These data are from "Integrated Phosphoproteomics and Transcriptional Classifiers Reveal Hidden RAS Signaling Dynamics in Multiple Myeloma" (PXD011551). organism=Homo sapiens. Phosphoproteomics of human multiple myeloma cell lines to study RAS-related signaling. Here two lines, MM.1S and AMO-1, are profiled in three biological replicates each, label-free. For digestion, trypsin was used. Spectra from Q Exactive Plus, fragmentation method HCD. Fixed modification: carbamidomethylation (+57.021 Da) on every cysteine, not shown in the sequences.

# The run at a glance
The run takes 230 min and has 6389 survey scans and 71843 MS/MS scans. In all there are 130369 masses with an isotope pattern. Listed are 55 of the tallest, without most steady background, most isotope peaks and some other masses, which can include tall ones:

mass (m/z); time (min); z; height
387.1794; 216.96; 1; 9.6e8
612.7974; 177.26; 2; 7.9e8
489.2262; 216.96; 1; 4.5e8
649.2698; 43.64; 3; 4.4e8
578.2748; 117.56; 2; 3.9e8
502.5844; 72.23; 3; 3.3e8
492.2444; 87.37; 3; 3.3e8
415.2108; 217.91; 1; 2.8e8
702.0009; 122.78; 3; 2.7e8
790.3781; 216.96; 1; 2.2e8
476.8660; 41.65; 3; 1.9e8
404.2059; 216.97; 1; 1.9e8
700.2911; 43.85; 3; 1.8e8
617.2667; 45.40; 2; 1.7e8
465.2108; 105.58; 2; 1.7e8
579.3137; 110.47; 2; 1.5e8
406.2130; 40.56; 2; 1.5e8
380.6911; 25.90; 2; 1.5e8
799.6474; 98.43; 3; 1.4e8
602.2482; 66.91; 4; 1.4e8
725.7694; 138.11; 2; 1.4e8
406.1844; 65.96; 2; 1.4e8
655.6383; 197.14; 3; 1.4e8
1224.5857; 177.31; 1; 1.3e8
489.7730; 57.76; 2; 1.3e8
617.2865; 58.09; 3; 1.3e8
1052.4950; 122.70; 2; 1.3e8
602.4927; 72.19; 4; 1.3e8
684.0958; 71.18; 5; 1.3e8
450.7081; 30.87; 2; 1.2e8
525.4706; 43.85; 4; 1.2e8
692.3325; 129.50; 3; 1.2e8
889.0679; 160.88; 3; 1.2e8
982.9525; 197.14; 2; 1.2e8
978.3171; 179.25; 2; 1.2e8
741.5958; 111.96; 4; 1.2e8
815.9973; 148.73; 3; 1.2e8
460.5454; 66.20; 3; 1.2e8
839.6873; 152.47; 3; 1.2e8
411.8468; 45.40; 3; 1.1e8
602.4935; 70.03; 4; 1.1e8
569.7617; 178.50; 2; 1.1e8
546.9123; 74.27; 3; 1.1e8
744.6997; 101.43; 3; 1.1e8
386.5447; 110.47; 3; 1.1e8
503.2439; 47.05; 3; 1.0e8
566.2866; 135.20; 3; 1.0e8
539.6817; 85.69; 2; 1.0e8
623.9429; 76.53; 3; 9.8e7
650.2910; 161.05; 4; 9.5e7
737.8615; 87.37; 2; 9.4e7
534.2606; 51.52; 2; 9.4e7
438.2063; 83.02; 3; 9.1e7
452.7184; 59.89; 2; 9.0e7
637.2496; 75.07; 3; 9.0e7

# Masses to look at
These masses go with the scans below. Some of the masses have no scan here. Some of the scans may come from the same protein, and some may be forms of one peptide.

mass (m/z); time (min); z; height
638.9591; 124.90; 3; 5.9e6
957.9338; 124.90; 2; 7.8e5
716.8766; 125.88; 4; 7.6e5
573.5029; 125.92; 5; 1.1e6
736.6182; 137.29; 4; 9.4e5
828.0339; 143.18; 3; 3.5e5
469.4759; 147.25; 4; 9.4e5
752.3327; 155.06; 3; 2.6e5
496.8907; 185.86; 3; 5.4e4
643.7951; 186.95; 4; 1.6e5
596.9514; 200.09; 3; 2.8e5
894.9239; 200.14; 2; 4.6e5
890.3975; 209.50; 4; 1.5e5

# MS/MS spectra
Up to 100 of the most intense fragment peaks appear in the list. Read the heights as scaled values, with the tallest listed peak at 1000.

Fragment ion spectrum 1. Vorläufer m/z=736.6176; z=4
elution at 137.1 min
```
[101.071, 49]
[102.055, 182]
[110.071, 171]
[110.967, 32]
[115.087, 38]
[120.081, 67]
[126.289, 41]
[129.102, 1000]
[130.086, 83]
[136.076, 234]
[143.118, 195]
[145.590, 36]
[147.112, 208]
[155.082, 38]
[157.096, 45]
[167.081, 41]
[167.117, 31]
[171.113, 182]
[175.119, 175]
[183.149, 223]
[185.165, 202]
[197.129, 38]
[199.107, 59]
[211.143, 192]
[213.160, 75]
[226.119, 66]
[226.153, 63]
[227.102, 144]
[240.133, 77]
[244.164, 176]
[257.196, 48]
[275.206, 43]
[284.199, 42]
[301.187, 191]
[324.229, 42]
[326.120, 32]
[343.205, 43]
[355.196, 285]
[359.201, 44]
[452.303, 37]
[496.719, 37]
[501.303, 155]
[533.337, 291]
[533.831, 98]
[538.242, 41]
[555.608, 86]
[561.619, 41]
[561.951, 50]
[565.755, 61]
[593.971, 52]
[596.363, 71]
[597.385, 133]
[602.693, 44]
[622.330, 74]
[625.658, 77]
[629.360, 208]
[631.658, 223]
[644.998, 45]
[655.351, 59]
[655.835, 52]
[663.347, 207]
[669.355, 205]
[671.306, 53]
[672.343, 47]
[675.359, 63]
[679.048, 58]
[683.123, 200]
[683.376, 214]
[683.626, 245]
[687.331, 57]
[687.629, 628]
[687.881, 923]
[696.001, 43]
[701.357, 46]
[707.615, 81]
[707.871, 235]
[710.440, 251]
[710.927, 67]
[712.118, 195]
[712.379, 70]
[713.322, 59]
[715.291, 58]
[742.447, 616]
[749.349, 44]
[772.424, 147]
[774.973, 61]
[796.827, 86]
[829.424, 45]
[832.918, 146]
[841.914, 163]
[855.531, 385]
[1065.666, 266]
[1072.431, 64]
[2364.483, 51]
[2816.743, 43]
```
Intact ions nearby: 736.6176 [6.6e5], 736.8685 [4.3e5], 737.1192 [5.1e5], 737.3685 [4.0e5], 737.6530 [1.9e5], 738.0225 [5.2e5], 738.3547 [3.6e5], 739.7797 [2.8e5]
Fragment annotation:
m/z 147.11: y1
m/z 244.16: y2
m/z 301.19: y3
m/z 501.30: y5
m/z 629.36: y6
m/z 742.45: y7
m/z 855.53: y8
m/z 1065.67: y10
m/z 533.34: y10^2+
m/z 597.39: y11^2+
m/z 710.44: y13^2+
m/z 359.20: b3
m/z 129.10: y1-18
m/z 130.09: y1-17
m/z 226.15: y2-18
m/z 712.12: parent-98^4+
m/z 324.23: int PLI
m/z 355.20: int KPE
m/z 101.07: immonium Q
m/z 102.06: immonium E
Ranked matches:
1) TRTS[+79.9663]SSET[+79.9663]EEKKPEKPLILQSLGPK: long shot
2) TRTS[+79.9663]S[+79.9663]SETEEKKPEKPLILQSLGPK: long shot
3) TRTS[+79.9663]SS[+79.9663]ETEEKKPEKPLILQSLGPK: long shot
4) TRTSS[+79.9663]S[+79.9663]ETEEKKPEKPLILQSLGPK: long shot
The peaks do not settle the modification site.

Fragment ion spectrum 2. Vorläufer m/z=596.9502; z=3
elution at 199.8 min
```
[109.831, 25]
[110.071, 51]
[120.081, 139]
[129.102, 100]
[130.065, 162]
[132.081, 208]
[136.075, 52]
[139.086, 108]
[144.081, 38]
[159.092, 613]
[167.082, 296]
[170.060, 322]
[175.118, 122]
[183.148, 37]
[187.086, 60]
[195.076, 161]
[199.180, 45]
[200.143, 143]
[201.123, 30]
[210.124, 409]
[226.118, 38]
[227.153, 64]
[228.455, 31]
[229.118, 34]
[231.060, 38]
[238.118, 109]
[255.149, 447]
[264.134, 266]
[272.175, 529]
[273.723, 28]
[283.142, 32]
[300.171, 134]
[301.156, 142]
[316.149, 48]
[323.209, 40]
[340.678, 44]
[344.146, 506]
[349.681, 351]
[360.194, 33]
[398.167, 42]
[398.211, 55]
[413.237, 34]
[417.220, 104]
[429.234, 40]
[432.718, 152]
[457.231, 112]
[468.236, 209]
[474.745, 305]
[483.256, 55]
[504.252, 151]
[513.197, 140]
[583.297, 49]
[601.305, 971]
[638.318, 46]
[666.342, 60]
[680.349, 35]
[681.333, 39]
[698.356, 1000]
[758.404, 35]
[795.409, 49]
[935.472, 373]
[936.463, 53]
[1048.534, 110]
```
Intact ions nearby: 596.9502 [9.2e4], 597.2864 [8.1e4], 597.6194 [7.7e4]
Fragment annotation:
m/z 175.12: y1
m/z 360.19: y4
m/z 417.22: y5
m/z 504.25: y6
m/z 601.31: y7
m/z 301.16: y7^2+
m/z 698.36: y8
m/z 349.68: y8^2+
m/z 795.41: y9
m/z 398.21: y9^2+
m/z 300.17: b2
m/z 583.30: y7-18
m/z 680.35: y8-18
m/z 681.33: y8-17
m/z 340.68: y8-18^2+
m/z 432.72: y10-98^2+
m/z 935.47: y11-98
m/z 468.24: y11-98^2+
m/z 272.18: a2
m/z 201.12: int LD-28
m/z 229.12: int LD
m/z 231.06: int DD
m/z 344.15: int LDD
m/z 413.24: int DLLA
m/z 457.23: int LDDL
m/z 159.09: immonium W
Ranked matches:
1) WLDDLLAS[+79.9663]PPPSGGGAR: near certain

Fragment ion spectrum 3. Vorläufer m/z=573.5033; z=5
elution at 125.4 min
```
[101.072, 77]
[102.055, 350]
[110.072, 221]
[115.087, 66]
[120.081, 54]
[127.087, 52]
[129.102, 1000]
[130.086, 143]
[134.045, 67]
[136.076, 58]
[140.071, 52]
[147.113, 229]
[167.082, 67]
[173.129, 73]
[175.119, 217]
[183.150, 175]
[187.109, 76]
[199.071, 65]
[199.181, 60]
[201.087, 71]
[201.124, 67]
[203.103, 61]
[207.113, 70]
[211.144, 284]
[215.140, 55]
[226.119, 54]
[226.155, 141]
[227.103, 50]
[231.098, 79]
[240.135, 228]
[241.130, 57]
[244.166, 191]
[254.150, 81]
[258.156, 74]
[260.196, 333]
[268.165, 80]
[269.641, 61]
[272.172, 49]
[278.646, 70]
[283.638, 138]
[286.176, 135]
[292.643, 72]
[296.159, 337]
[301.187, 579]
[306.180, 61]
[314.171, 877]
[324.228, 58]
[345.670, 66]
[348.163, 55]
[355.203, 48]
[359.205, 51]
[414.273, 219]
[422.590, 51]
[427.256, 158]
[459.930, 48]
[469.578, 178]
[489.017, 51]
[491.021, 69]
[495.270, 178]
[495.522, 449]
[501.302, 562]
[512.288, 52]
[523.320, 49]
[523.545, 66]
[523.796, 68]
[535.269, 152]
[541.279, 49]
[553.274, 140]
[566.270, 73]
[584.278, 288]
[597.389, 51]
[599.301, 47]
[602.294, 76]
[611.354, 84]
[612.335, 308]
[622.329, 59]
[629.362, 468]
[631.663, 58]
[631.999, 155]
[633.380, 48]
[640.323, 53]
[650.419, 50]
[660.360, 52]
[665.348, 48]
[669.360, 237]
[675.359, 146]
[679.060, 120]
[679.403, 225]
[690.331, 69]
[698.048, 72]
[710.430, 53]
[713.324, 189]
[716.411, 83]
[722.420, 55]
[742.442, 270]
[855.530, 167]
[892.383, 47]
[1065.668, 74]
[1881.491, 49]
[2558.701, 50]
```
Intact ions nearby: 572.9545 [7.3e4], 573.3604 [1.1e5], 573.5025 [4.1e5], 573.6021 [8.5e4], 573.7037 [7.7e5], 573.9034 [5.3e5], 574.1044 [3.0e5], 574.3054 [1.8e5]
Fragment annotation:
m/z 147.11: y1
m/z 244.17: y2
m/z 301.19: y3
m/z 414.27: y4
m/z 501.30: y5
m/z 629.36: y6
m/z 742.44: y7
m/z 855.53: y8
m/z 1065.67: y10
m/z 597.39: y11^2+
m/z 710.43: y13^2+
m/z 679.06: y18^3+
m/z 258.16: b2
m/z 359.21: b3
m/z 129.10: y1-18
m/z 130.09: y1-17
m/z 226.16: y2-18
m/z 611.35: y6-18
m/z 612.34: y6-17
m/z 306.18: y6-18^2+
m/z 241.13: b2-17
m/z 602.29: b6-98
m/z 268.17: int LGP
m/z 324.23: int PLI
m/z 101.07: immonium Q
m/z 102.06: immonium E
Ranked matches:
1) TRTS[+79.9663]SSETEEKKPEKPLILQSLGPK: long shot
2) TRTSSS[+79.9663]ETEEKKPEKPLILQSLGPK: long shot
3) TRTSS[+79.9663]SETEEKKPEKPLILQSLGPK: long shot
4) TRTSSSET[+79.9663]EEKKPEKPLILQSLGPK: long shot
The peaks do not settle the modification site.

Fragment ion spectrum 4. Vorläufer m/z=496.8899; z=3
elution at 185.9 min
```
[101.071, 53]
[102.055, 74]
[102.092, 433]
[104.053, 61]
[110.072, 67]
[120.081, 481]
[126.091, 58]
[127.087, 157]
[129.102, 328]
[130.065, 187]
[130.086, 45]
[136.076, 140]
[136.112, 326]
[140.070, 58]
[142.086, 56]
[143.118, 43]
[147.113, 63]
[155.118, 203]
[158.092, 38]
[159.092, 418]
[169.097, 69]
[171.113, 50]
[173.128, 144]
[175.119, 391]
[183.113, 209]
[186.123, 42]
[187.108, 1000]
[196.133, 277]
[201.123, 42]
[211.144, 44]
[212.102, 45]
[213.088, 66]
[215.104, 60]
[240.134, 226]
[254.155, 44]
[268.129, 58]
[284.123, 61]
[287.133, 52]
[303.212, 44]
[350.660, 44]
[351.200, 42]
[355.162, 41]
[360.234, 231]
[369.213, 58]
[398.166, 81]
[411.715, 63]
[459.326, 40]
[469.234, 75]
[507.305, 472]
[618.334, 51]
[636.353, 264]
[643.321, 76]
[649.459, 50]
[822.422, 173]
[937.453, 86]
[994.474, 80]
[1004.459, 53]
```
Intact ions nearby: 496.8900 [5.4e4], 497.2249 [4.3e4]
Fragment annotation:
m/z 175.12: y1
m/z 303.21: y2
m/z 360.23: y3
m/z 507.31: y4
m/z 254.16: y4^2+
m/z 636.35: y5
m/z 822.42: y6
m/z 411.72: y6^2+
m/z 937.45: y7
m/z 469.23: y7^2+
m/z 994.47: y8
m/z 215.10: b2
m/z 158.09: y1-17
m/z 618.33: y5-18
m/z 284.12: b3-98
m/z 187.11: a2
m/z 143.12: int LG-28
m/z 171.11: int LG
m/z 186.12: int GK
m/z 102.06: immonium E
m/z 120.08: immonium F
m/z 159.09: immonium W
Ranked matches:
1) DVS[+79.9663]LGDWEFGKR: near certain

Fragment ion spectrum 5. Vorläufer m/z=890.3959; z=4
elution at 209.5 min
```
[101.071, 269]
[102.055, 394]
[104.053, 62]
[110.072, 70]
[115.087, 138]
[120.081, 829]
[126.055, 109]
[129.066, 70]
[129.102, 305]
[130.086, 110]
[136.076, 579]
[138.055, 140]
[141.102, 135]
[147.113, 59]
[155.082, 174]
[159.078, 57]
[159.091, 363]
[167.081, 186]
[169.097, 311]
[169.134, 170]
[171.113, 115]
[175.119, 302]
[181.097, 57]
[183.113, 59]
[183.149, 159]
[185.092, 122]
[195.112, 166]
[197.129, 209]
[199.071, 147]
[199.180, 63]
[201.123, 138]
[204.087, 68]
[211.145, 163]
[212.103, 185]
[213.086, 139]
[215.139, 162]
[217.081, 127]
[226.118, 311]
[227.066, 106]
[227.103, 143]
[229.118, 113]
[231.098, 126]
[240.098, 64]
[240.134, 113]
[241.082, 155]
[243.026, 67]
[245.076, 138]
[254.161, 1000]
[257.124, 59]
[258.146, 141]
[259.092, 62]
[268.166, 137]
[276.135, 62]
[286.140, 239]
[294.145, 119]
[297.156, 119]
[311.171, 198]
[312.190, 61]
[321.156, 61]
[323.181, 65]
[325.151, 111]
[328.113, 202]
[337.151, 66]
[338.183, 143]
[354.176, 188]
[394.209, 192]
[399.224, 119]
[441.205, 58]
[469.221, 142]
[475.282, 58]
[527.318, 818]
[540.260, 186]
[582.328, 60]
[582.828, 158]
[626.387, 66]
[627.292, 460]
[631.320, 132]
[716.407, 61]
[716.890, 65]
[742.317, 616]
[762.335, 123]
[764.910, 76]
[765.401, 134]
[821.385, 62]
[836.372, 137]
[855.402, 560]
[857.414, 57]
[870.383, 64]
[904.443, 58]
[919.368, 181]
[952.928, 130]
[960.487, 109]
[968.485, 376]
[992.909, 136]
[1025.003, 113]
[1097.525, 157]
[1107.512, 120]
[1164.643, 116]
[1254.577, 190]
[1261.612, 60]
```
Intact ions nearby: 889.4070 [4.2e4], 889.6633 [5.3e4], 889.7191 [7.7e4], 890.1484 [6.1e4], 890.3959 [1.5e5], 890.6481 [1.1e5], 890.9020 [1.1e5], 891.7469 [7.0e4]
Fragment annotation:
m/z 175.12: y1
m/z 338.18: y2
m/z 469.22: y3
m/z 540.26: y4
m/z 627.29: y5
m/z 742.32: y6
m/z 855.40: y7
m/z 968.49: y8
m/z 1097.53: y9
m/z 254.16: b2
m/z 321.16: y2-17
m/z 323.18: b3-98
m/z 762.34: b14-98^2+
m/z 919.37: b16-18^2+
m/z 952.93: b17-98^2+
m/z 992.91: b17-18^2+
m/z 101.07: immonium Q
m/z 102.06: immonium E
m/z 104.05: immonium M
m/z 120.08: immonium F
m/z 136.08: immonium Y
Ranked matches:
1) RPS[+79.9663]QGPPARS[+79.9663]PSQDFSFIEDTEILDSAMYR picked at isotope +1: toss-up
2) RPSQGPPARS[+79.9663]PS[+79.9663]QDFSFIEDTEILDSAMYR picked at isotope +1: long shot
3) RPS[+79.9663]QGPPARSPS[+79.9663]QDFSFIEDTEILDSAMYR picked at isotope +1: long shot
The peaks do not settle the modification site.

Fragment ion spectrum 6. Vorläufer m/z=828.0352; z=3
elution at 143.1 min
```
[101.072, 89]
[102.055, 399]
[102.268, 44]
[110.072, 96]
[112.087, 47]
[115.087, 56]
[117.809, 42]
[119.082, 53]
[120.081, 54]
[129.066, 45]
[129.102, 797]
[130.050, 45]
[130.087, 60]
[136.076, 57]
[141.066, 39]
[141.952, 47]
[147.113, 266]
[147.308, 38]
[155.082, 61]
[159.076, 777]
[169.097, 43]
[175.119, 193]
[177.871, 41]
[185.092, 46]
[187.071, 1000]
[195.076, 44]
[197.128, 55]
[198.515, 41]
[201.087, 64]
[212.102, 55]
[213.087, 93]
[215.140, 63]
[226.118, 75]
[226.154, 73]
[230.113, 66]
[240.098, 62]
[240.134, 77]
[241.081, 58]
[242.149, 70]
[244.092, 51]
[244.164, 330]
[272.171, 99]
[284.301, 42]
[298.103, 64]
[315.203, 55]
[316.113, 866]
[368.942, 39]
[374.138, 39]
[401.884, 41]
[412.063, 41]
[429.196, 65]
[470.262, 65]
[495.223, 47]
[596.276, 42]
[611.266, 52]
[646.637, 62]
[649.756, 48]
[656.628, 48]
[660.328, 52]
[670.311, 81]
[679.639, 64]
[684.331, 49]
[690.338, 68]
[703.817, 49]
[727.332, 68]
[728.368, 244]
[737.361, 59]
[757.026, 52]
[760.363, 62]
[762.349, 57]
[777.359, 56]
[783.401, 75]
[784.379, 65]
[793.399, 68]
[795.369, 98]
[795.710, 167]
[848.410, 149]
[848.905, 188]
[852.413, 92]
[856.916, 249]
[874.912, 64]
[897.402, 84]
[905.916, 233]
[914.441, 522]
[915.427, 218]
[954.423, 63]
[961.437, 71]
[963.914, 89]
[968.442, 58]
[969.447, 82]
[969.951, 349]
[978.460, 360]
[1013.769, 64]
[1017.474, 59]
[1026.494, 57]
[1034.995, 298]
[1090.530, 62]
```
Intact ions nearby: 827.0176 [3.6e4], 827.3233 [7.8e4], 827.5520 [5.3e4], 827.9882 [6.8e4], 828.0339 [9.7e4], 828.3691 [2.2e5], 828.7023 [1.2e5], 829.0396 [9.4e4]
Fragment annotation:
m/z 175.12: y1
m/z 670.31: y6
m/z 783.40: y7
m/z 611.27: y10^2+
m/z 703.82: y12^2+
m/z 777.36: y13^2+
m/z 905.92: y15^2+
m/z 187.07: b2
m/z 316.11: b3
m/z 429.20: b4
m/z 495.22: y4-17
m/z 596.28: y5-17
m/z 852.41: y8-98
m/z 728.37: y13-98^2+
m/z 856.92: y15-98^2+
m/z 897.40: y15-17^2+
m/z 914.44: y16-98^2+
m/z 954.42: y16-18^2+
m/z 978.46: y17-98^2+
m/z 1035.00: y18-98^2+
m/z 298.10: b3-18
m/z 159.08: a2
m/z 795.37: parent-98^3+
m/z 201.09: int AE
m/z 242.15: int LQ
m/z 244.09: int QD
m/z 101.07: immonium Q
m/z 102.06: immonium E
m/z 112.09: immonium R-17
m/z 120.08: immonium F
m/z 136.08: immonium Y
m/z 795.71: parent-98^3+ 13C
Ranked matches:
1) DAELQDQEFGKRDS[+79.9663]LGTYSSR: near certain

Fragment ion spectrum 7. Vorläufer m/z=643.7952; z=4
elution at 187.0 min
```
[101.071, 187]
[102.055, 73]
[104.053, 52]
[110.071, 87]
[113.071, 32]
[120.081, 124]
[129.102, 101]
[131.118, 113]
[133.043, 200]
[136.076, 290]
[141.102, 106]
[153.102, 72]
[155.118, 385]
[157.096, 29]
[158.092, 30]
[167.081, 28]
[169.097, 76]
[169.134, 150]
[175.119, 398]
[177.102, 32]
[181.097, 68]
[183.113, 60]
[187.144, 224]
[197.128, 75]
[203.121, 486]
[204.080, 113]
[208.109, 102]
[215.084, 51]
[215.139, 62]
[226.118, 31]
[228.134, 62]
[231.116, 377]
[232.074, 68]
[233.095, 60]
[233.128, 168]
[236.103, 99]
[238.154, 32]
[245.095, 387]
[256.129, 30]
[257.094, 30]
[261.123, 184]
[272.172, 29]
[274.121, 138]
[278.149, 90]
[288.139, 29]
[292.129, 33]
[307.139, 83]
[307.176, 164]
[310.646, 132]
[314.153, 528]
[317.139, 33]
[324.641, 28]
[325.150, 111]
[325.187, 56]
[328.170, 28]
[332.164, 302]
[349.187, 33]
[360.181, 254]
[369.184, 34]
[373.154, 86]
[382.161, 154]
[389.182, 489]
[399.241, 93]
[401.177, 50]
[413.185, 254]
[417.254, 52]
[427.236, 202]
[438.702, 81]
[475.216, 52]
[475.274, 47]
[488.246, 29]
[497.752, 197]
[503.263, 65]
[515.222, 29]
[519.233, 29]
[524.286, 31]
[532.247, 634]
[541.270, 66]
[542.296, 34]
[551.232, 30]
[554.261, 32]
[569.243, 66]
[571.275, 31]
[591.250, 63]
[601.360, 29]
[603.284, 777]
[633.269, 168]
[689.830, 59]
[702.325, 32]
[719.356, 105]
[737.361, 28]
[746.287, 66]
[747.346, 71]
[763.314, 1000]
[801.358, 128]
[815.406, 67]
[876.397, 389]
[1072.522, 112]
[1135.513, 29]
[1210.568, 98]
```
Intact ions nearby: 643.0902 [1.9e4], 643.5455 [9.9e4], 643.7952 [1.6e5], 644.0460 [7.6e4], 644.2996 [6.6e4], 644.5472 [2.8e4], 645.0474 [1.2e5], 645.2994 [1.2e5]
Fragment annotation:
m/z 175.12: y1
m/z 532.25: y5
m/z 603.28: y6
m/z 763.31: y7
m/z 382.16: y7^2+
m/z 876.40: y8
m/z 438.70: y8^2+
m/z 1072.52: y10
m/z 231.12: b2
m/z 332.16: b3
m/z 542.30: b5
m/z 158.09: y1-17
m/z 401.18: y3-17
m/z 515.22: y5-17
m/z 746.29: y7-17
m/z 373.15: y7-18^2+
m/z 571.28: y11-98^2+
m/z 314.15: b3-18
m/z 427.24: b4-18
m/z 524.29: b5-18
m/z 815.41: b7-18
m/z 203.12: a2
m/z 141.10: int PA-28
m/z 169.10: int PA
m/z 169.13: int PV-28
m/z 187.14: int TI-28
m/z 197.13: int PV
m/z 204.08: int CA-28
m/z 215.08: int MT-18
m/z 215.14: int TI
m/z 226.12: int QP
m/z 232.07: int CA
m/z 233.10: int MT
m/z 233.13: int PY-28
m/z 245.10: int PM[+15.9949]
m/z 256.13: int PAS
m/z 261.12: int PY
m/z 274.12: int IC
m/z 292.13: int YQ
m/z 389.18: int PYQ
m/z 413.19: int PM[+15.9949]PA
m/z 633.27: int PYQPM[+15.9949]
m/z 101.07: immonium Q
m/z 104.05: immonium M
m/z 133.04: immonium C(cam)
m/z 136.08: immonium Y
Ranked matches:
1) VMTIPYQPM[+15.9949]PASS[+79.9663]PVICAGGQDR picked at isotope +1: very likely
2) VMTIPYQPM[+15.9949]PAS[+79.9663]SPVICAGGQDR picked at isotope +1: long shot
The peaks do not settle the modification site.

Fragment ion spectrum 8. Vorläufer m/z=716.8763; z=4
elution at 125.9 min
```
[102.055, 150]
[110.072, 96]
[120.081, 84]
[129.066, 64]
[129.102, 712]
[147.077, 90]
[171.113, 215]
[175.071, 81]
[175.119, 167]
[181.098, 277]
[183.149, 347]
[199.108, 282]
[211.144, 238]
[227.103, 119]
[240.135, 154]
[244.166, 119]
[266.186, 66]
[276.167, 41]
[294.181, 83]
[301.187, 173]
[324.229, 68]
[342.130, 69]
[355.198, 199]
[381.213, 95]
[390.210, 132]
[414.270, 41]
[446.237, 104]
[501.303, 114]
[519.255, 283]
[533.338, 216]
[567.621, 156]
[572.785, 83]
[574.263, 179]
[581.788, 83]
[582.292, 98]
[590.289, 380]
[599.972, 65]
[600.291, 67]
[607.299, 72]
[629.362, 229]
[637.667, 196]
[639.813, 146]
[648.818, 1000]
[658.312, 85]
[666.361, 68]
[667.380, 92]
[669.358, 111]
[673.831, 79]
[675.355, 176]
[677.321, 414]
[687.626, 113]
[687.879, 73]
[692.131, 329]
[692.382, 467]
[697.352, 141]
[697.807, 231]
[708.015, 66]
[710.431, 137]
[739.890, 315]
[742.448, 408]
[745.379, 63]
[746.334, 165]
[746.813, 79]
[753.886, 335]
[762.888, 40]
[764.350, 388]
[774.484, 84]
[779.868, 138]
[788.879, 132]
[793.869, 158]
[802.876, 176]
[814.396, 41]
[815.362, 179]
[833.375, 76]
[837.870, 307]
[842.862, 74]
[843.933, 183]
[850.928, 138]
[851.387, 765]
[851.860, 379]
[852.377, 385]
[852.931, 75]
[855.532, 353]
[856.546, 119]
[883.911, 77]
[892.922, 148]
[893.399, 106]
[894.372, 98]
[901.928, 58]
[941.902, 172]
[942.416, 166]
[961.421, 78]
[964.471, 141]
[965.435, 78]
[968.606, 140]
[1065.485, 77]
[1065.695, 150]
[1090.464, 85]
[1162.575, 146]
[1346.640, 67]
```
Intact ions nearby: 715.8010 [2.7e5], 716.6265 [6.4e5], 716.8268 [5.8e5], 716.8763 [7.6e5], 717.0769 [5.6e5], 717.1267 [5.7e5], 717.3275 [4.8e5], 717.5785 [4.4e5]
Fragment annotation:
m/z 244.17: y2
m/z 301.19: y3
m/z 414.27: y4
m/z 501.30: y5
m/z 629.36: y6
m/z 742.45: y7
m/z 855.53: y8
m/z 968.61: y9
m/z 533.34: y10^2+
m/z 710.43: y13^2+
m/z 774.48: y14^2+
m/z 446.24: b4
m/z 708.02: b18^3+
m/z 129.10: y1-18
m/z 961.42: b9-98
m/z 1090.46: b10-98
m/z 1346.64: b12-98
m/z 673.83: b12-98^2+
m/z 850.93: b15-98^2+
m/z 692.13: parent-98^4+
m/z 102.06: immonium E
m/z 692.38: parent-98^4+ 13C
Ranked matches:
1) TRTSS[+79.9663]SETEEKKPEKPLILQSLGPK picked at isotope +1: long shot
2) TRTSSS[+79.9663]ETEEKKPEKPLILQSLGPK picked at isotope +1: long shot
3) TRTSSSET[+79.9663]EEKKPEKPLILQSLGPK picked at isotope +1: long shot
4) T[+79.9663]RTSSSETEEKKPEKPLILQSLGPK picked at isotope +1: long shot
The peaks do not settle the modification site.

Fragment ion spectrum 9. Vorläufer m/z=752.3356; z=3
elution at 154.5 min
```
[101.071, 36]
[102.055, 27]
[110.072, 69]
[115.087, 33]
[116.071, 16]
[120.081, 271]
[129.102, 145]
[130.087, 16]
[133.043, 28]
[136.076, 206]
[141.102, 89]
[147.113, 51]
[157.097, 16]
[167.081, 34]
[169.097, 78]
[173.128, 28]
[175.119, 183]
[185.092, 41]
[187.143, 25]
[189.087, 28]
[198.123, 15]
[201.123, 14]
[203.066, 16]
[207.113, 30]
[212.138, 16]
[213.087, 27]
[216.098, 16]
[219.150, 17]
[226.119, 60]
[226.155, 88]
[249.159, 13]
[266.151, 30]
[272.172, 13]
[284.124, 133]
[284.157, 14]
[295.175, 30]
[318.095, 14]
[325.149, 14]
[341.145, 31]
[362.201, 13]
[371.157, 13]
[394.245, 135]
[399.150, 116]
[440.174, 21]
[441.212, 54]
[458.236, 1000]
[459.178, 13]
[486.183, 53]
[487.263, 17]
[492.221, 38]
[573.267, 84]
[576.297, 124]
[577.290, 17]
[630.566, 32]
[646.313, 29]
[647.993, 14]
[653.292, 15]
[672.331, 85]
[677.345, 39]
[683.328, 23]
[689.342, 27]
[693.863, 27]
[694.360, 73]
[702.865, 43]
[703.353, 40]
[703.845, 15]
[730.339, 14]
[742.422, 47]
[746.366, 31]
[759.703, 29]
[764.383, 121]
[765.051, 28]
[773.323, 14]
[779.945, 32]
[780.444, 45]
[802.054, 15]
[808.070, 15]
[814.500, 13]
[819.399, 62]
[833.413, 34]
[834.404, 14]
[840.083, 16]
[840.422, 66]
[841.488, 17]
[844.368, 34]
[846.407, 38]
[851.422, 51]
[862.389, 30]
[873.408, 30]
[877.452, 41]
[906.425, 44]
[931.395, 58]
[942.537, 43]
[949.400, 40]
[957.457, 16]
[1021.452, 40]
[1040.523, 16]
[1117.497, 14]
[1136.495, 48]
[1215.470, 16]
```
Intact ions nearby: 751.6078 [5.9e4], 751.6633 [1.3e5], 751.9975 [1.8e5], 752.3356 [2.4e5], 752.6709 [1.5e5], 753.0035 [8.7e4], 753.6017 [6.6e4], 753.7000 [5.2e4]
Fragment annotation:
m/z 147.11: y1
m/z 576.30: y6
m/z 677.35: y7
m/z 764.38: y8
m/z 877.45: y9
m/z 1040.52: y10
m/z 1215.47: b10
m/z 129.10: y1-18
m/z 130.09: y1-17
m/z 746.37: y8-18
m/z 931.40: b8-98
m/z 1117.50: b10-98
m/z 189.09: a2
m/z 133.04: immonium C(cam)
m/z 136.08: immonium Y
Ranked matches:
1) DTCYS[+79.9663]PKPSVYLSTPSSASK: toss-up
2) DTCYSPKPS[+79.9663]VYLSTPSSASK: long shot
3) DT[+79.9663]CYSPKPSVYLSTPSSASK: long shot
The peaks do not settle the modification site.

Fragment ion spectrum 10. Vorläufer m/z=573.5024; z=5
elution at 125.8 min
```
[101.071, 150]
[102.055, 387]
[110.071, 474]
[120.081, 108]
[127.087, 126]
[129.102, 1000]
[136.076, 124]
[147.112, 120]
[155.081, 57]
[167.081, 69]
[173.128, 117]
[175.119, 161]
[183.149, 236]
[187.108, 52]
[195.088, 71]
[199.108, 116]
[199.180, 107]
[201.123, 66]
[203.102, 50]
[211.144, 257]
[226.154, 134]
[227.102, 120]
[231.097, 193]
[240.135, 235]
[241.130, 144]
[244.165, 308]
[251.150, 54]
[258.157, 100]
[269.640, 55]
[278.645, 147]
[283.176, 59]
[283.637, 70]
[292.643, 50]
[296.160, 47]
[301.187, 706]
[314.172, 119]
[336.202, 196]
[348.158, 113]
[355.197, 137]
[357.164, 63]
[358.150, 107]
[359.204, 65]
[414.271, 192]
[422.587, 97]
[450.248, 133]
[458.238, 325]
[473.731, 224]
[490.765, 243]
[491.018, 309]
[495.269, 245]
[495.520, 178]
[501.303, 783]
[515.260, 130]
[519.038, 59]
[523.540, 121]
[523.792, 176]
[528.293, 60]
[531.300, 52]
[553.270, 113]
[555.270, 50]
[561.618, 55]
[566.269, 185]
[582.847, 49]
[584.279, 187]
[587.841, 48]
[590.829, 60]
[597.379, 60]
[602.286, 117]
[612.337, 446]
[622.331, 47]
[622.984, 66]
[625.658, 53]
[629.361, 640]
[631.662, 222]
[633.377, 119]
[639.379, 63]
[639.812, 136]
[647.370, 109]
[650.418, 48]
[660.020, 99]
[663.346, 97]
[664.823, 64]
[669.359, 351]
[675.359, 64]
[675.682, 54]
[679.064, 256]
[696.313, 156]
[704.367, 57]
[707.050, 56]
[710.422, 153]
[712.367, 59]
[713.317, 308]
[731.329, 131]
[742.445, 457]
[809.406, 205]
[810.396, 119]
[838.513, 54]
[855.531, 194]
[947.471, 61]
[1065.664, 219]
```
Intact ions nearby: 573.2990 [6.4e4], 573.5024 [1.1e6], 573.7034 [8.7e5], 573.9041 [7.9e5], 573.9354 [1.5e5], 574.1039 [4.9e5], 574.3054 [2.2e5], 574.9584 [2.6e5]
Fragment annotation:
m/z 147.11: y1
m/z 244.17: y2
m/z 301.19: y3
m/z 414.27: y4
m/z 501.30: y5
m/z 629.36: y6
m/z 742.45: y7
m/z 855.53: y8
m/z 1065.66: y10
m/z 597.38: y11^2+
m/z 710.42: y13^2+
m/z 679.06: y18^3+
m/z 258.16: b2
m/z 359.20: b3
m/z 129.10: y1-18
m/z 226.15: y2-18
m/z 283.18: y3-18
m/z 612.34: y6-17
m/z 241.13: b2-17
m/z 515.26: b5-98
m/z 602.29: b6-98
m/z 731.33: b7-98
m/z 355.20: int KPE
m/z 101.07: immonium Q
m/z 102.06: immonium E
Ranked matches:
1) TRTS[+79.9663]SSETEEKKPEKPLILQSLGPK: toss-up
2) TRTSS[+79.9663]SETEEKKPEKPLILQSLGPK: long shot
3) TRTSSS[+79.9663]ETEEKKPEKPLILQSLGPK: long shot
4) TRTSSSET[+79.9663]EEKKPEKPLILQSLGPK: long shot
The peaks do not settle the modification site.

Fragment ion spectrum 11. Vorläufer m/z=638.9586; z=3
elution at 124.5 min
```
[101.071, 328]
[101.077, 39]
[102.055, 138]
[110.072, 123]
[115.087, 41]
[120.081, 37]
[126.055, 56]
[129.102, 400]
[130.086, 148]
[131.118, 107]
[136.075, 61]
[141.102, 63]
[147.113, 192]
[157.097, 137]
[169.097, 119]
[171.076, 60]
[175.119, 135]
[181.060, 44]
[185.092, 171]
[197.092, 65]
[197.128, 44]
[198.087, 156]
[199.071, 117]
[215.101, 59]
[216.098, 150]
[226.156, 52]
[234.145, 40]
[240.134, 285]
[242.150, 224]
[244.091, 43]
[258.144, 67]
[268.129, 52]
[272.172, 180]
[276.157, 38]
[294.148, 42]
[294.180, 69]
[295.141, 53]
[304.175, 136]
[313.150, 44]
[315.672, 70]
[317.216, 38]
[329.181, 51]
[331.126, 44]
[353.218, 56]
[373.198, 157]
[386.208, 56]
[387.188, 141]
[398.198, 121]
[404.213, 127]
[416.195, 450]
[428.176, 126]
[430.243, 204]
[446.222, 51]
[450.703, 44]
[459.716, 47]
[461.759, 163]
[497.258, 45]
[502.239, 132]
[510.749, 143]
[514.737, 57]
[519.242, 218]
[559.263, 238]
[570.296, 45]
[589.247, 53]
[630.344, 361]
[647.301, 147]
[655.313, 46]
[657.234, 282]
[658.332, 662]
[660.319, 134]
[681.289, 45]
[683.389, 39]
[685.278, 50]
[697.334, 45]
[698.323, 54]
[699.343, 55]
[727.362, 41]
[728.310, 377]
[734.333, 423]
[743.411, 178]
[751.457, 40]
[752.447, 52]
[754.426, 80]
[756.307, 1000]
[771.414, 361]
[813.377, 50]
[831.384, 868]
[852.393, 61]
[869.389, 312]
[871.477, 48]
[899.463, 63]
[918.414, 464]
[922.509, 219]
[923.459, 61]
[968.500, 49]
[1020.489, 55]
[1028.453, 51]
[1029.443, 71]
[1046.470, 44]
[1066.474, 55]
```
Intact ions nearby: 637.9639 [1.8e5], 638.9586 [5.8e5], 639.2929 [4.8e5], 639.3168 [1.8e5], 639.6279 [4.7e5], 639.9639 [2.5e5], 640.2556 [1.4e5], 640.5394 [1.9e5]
Fragment annotation:
m/z 147.11: y1
m/z 276.16: y2
m/z 404.21: y3
m/z 519.24: y4
m/z 647.30: y5
m/z 734.33: y6
m/z 831.38: y7
m/z 416.20: y7^2+
m/z 918.41: y8
m/z 459.72: y8^2+
m/z 1046.47: y9
m/z 658.33: y12^2+
m/z 304.18: b2
m/z 657.23: b5
m/z 756.31: b6
m/z 869.39: b7
m/z 129.10: y1-18
m/z 130.09: y1-17
m/z 258.14: y2-18
m/z 386.21: y3-18
m/z 387.19: y3-17
m/z 813.38: y7-18
m/z 450.70: y8-18^2+
m/z 1028.45: y9-18
m/z 1029.44: y9-17
m/z 514.74: y9-18^2+
m/z 373.20: b3-98
m/z 502.24: b4-98
m/z 559.26: b5-98
m/z 771.41: b7-98
m/z 899.46: b8-98
m/z 1066.47: b9-18
m/z 728.31: a6
m/z 157.10: int GV
m/z 185.09: int SP
m/z 198.09: int QS-18
m/z 216.10: int QS
m/z 242.15: int LQ
m/z 244.09: int QD
m/z 295.14: int QSP-18
m/z 313.15: int QSP
m/z 329.18: int LQS
m/z 331.13: int SQD
m/z 428.18: int PSQD
m/z 685.28: int PSQDQE
m/z 101.07: immonium Q
m/z 102.06: immonium E
m/z 120.08: immonium F
Ranked matches:
1) RFS[+79.9663]EGVLQSPSQDQEK: near certain

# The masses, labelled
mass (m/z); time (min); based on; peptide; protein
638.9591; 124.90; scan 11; RFS[+79.9663]EGVLQSPSQDQEK; TNKS1BP1
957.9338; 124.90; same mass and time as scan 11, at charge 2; RFS[+79.9663]EGVLQSPSQDQEK; TNKS1BP1
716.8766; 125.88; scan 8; TRTSS[+79.9663]SETEEKKPEKPLILQSLGPK picked at isotope +1 (site uncertain); CD2AP
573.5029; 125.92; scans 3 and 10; TRTS[+79.9663]SSETEEKKPEKPLILQSLGPK (site uncertain); CD2AP
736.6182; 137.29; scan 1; TRTS[+79.9663]SSET[+79.9663]EEKKPEKPLILQSLGPK (only a guess); CD2AP, if the peptide is right
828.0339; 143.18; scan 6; DAELQDQEFGKRDS[+79.9663]LGTYSSR; TNKS1BP1
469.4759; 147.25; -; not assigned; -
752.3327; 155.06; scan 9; DTCYS[+79.9663]PKPSVYLSTPSSASK (site uncertain); CD2AP
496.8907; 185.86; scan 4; DVS[+79.9663]LGDWEFGKR; TNKS1BP1
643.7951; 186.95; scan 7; VMTIPYQPM[+15.9949]PASS[+79.9663]PVICAGGQDR picked at isotope +1 (site uncertain); PCBP1
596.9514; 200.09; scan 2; WLDDLLAS[+79.9663]PPPSGGGAR; TNKS1BP1
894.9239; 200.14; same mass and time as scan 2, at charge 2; WLDDLLAS[+79.9663]PPPSGGGAR; TNKS1BP1
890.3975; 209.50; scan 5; RPS[+79.9663]QGPPARS[+79.9663]PSQDFSFIEDTEILDSAMYR picked at isotope +1 (site uncertain); TNKS1BP1

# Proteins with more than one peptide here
- Scans 2, 4, 5, 6 and 11: 5 peptides of 182 kDa tankyrase-1-binding protein (TNKS1BP1, Q9C0C2). These scans cover residues 427-442, 684-700, 859-891 and 1543-1572 of its 1729 residues.
- Scans 3, 8, 9 and 10: 2 peptides of CD2-associated protein (CD2AP, Q9Y5K6). These scans cover residues 229-253 and 538-557 of its 639 residues. Scan 1 may belong here too.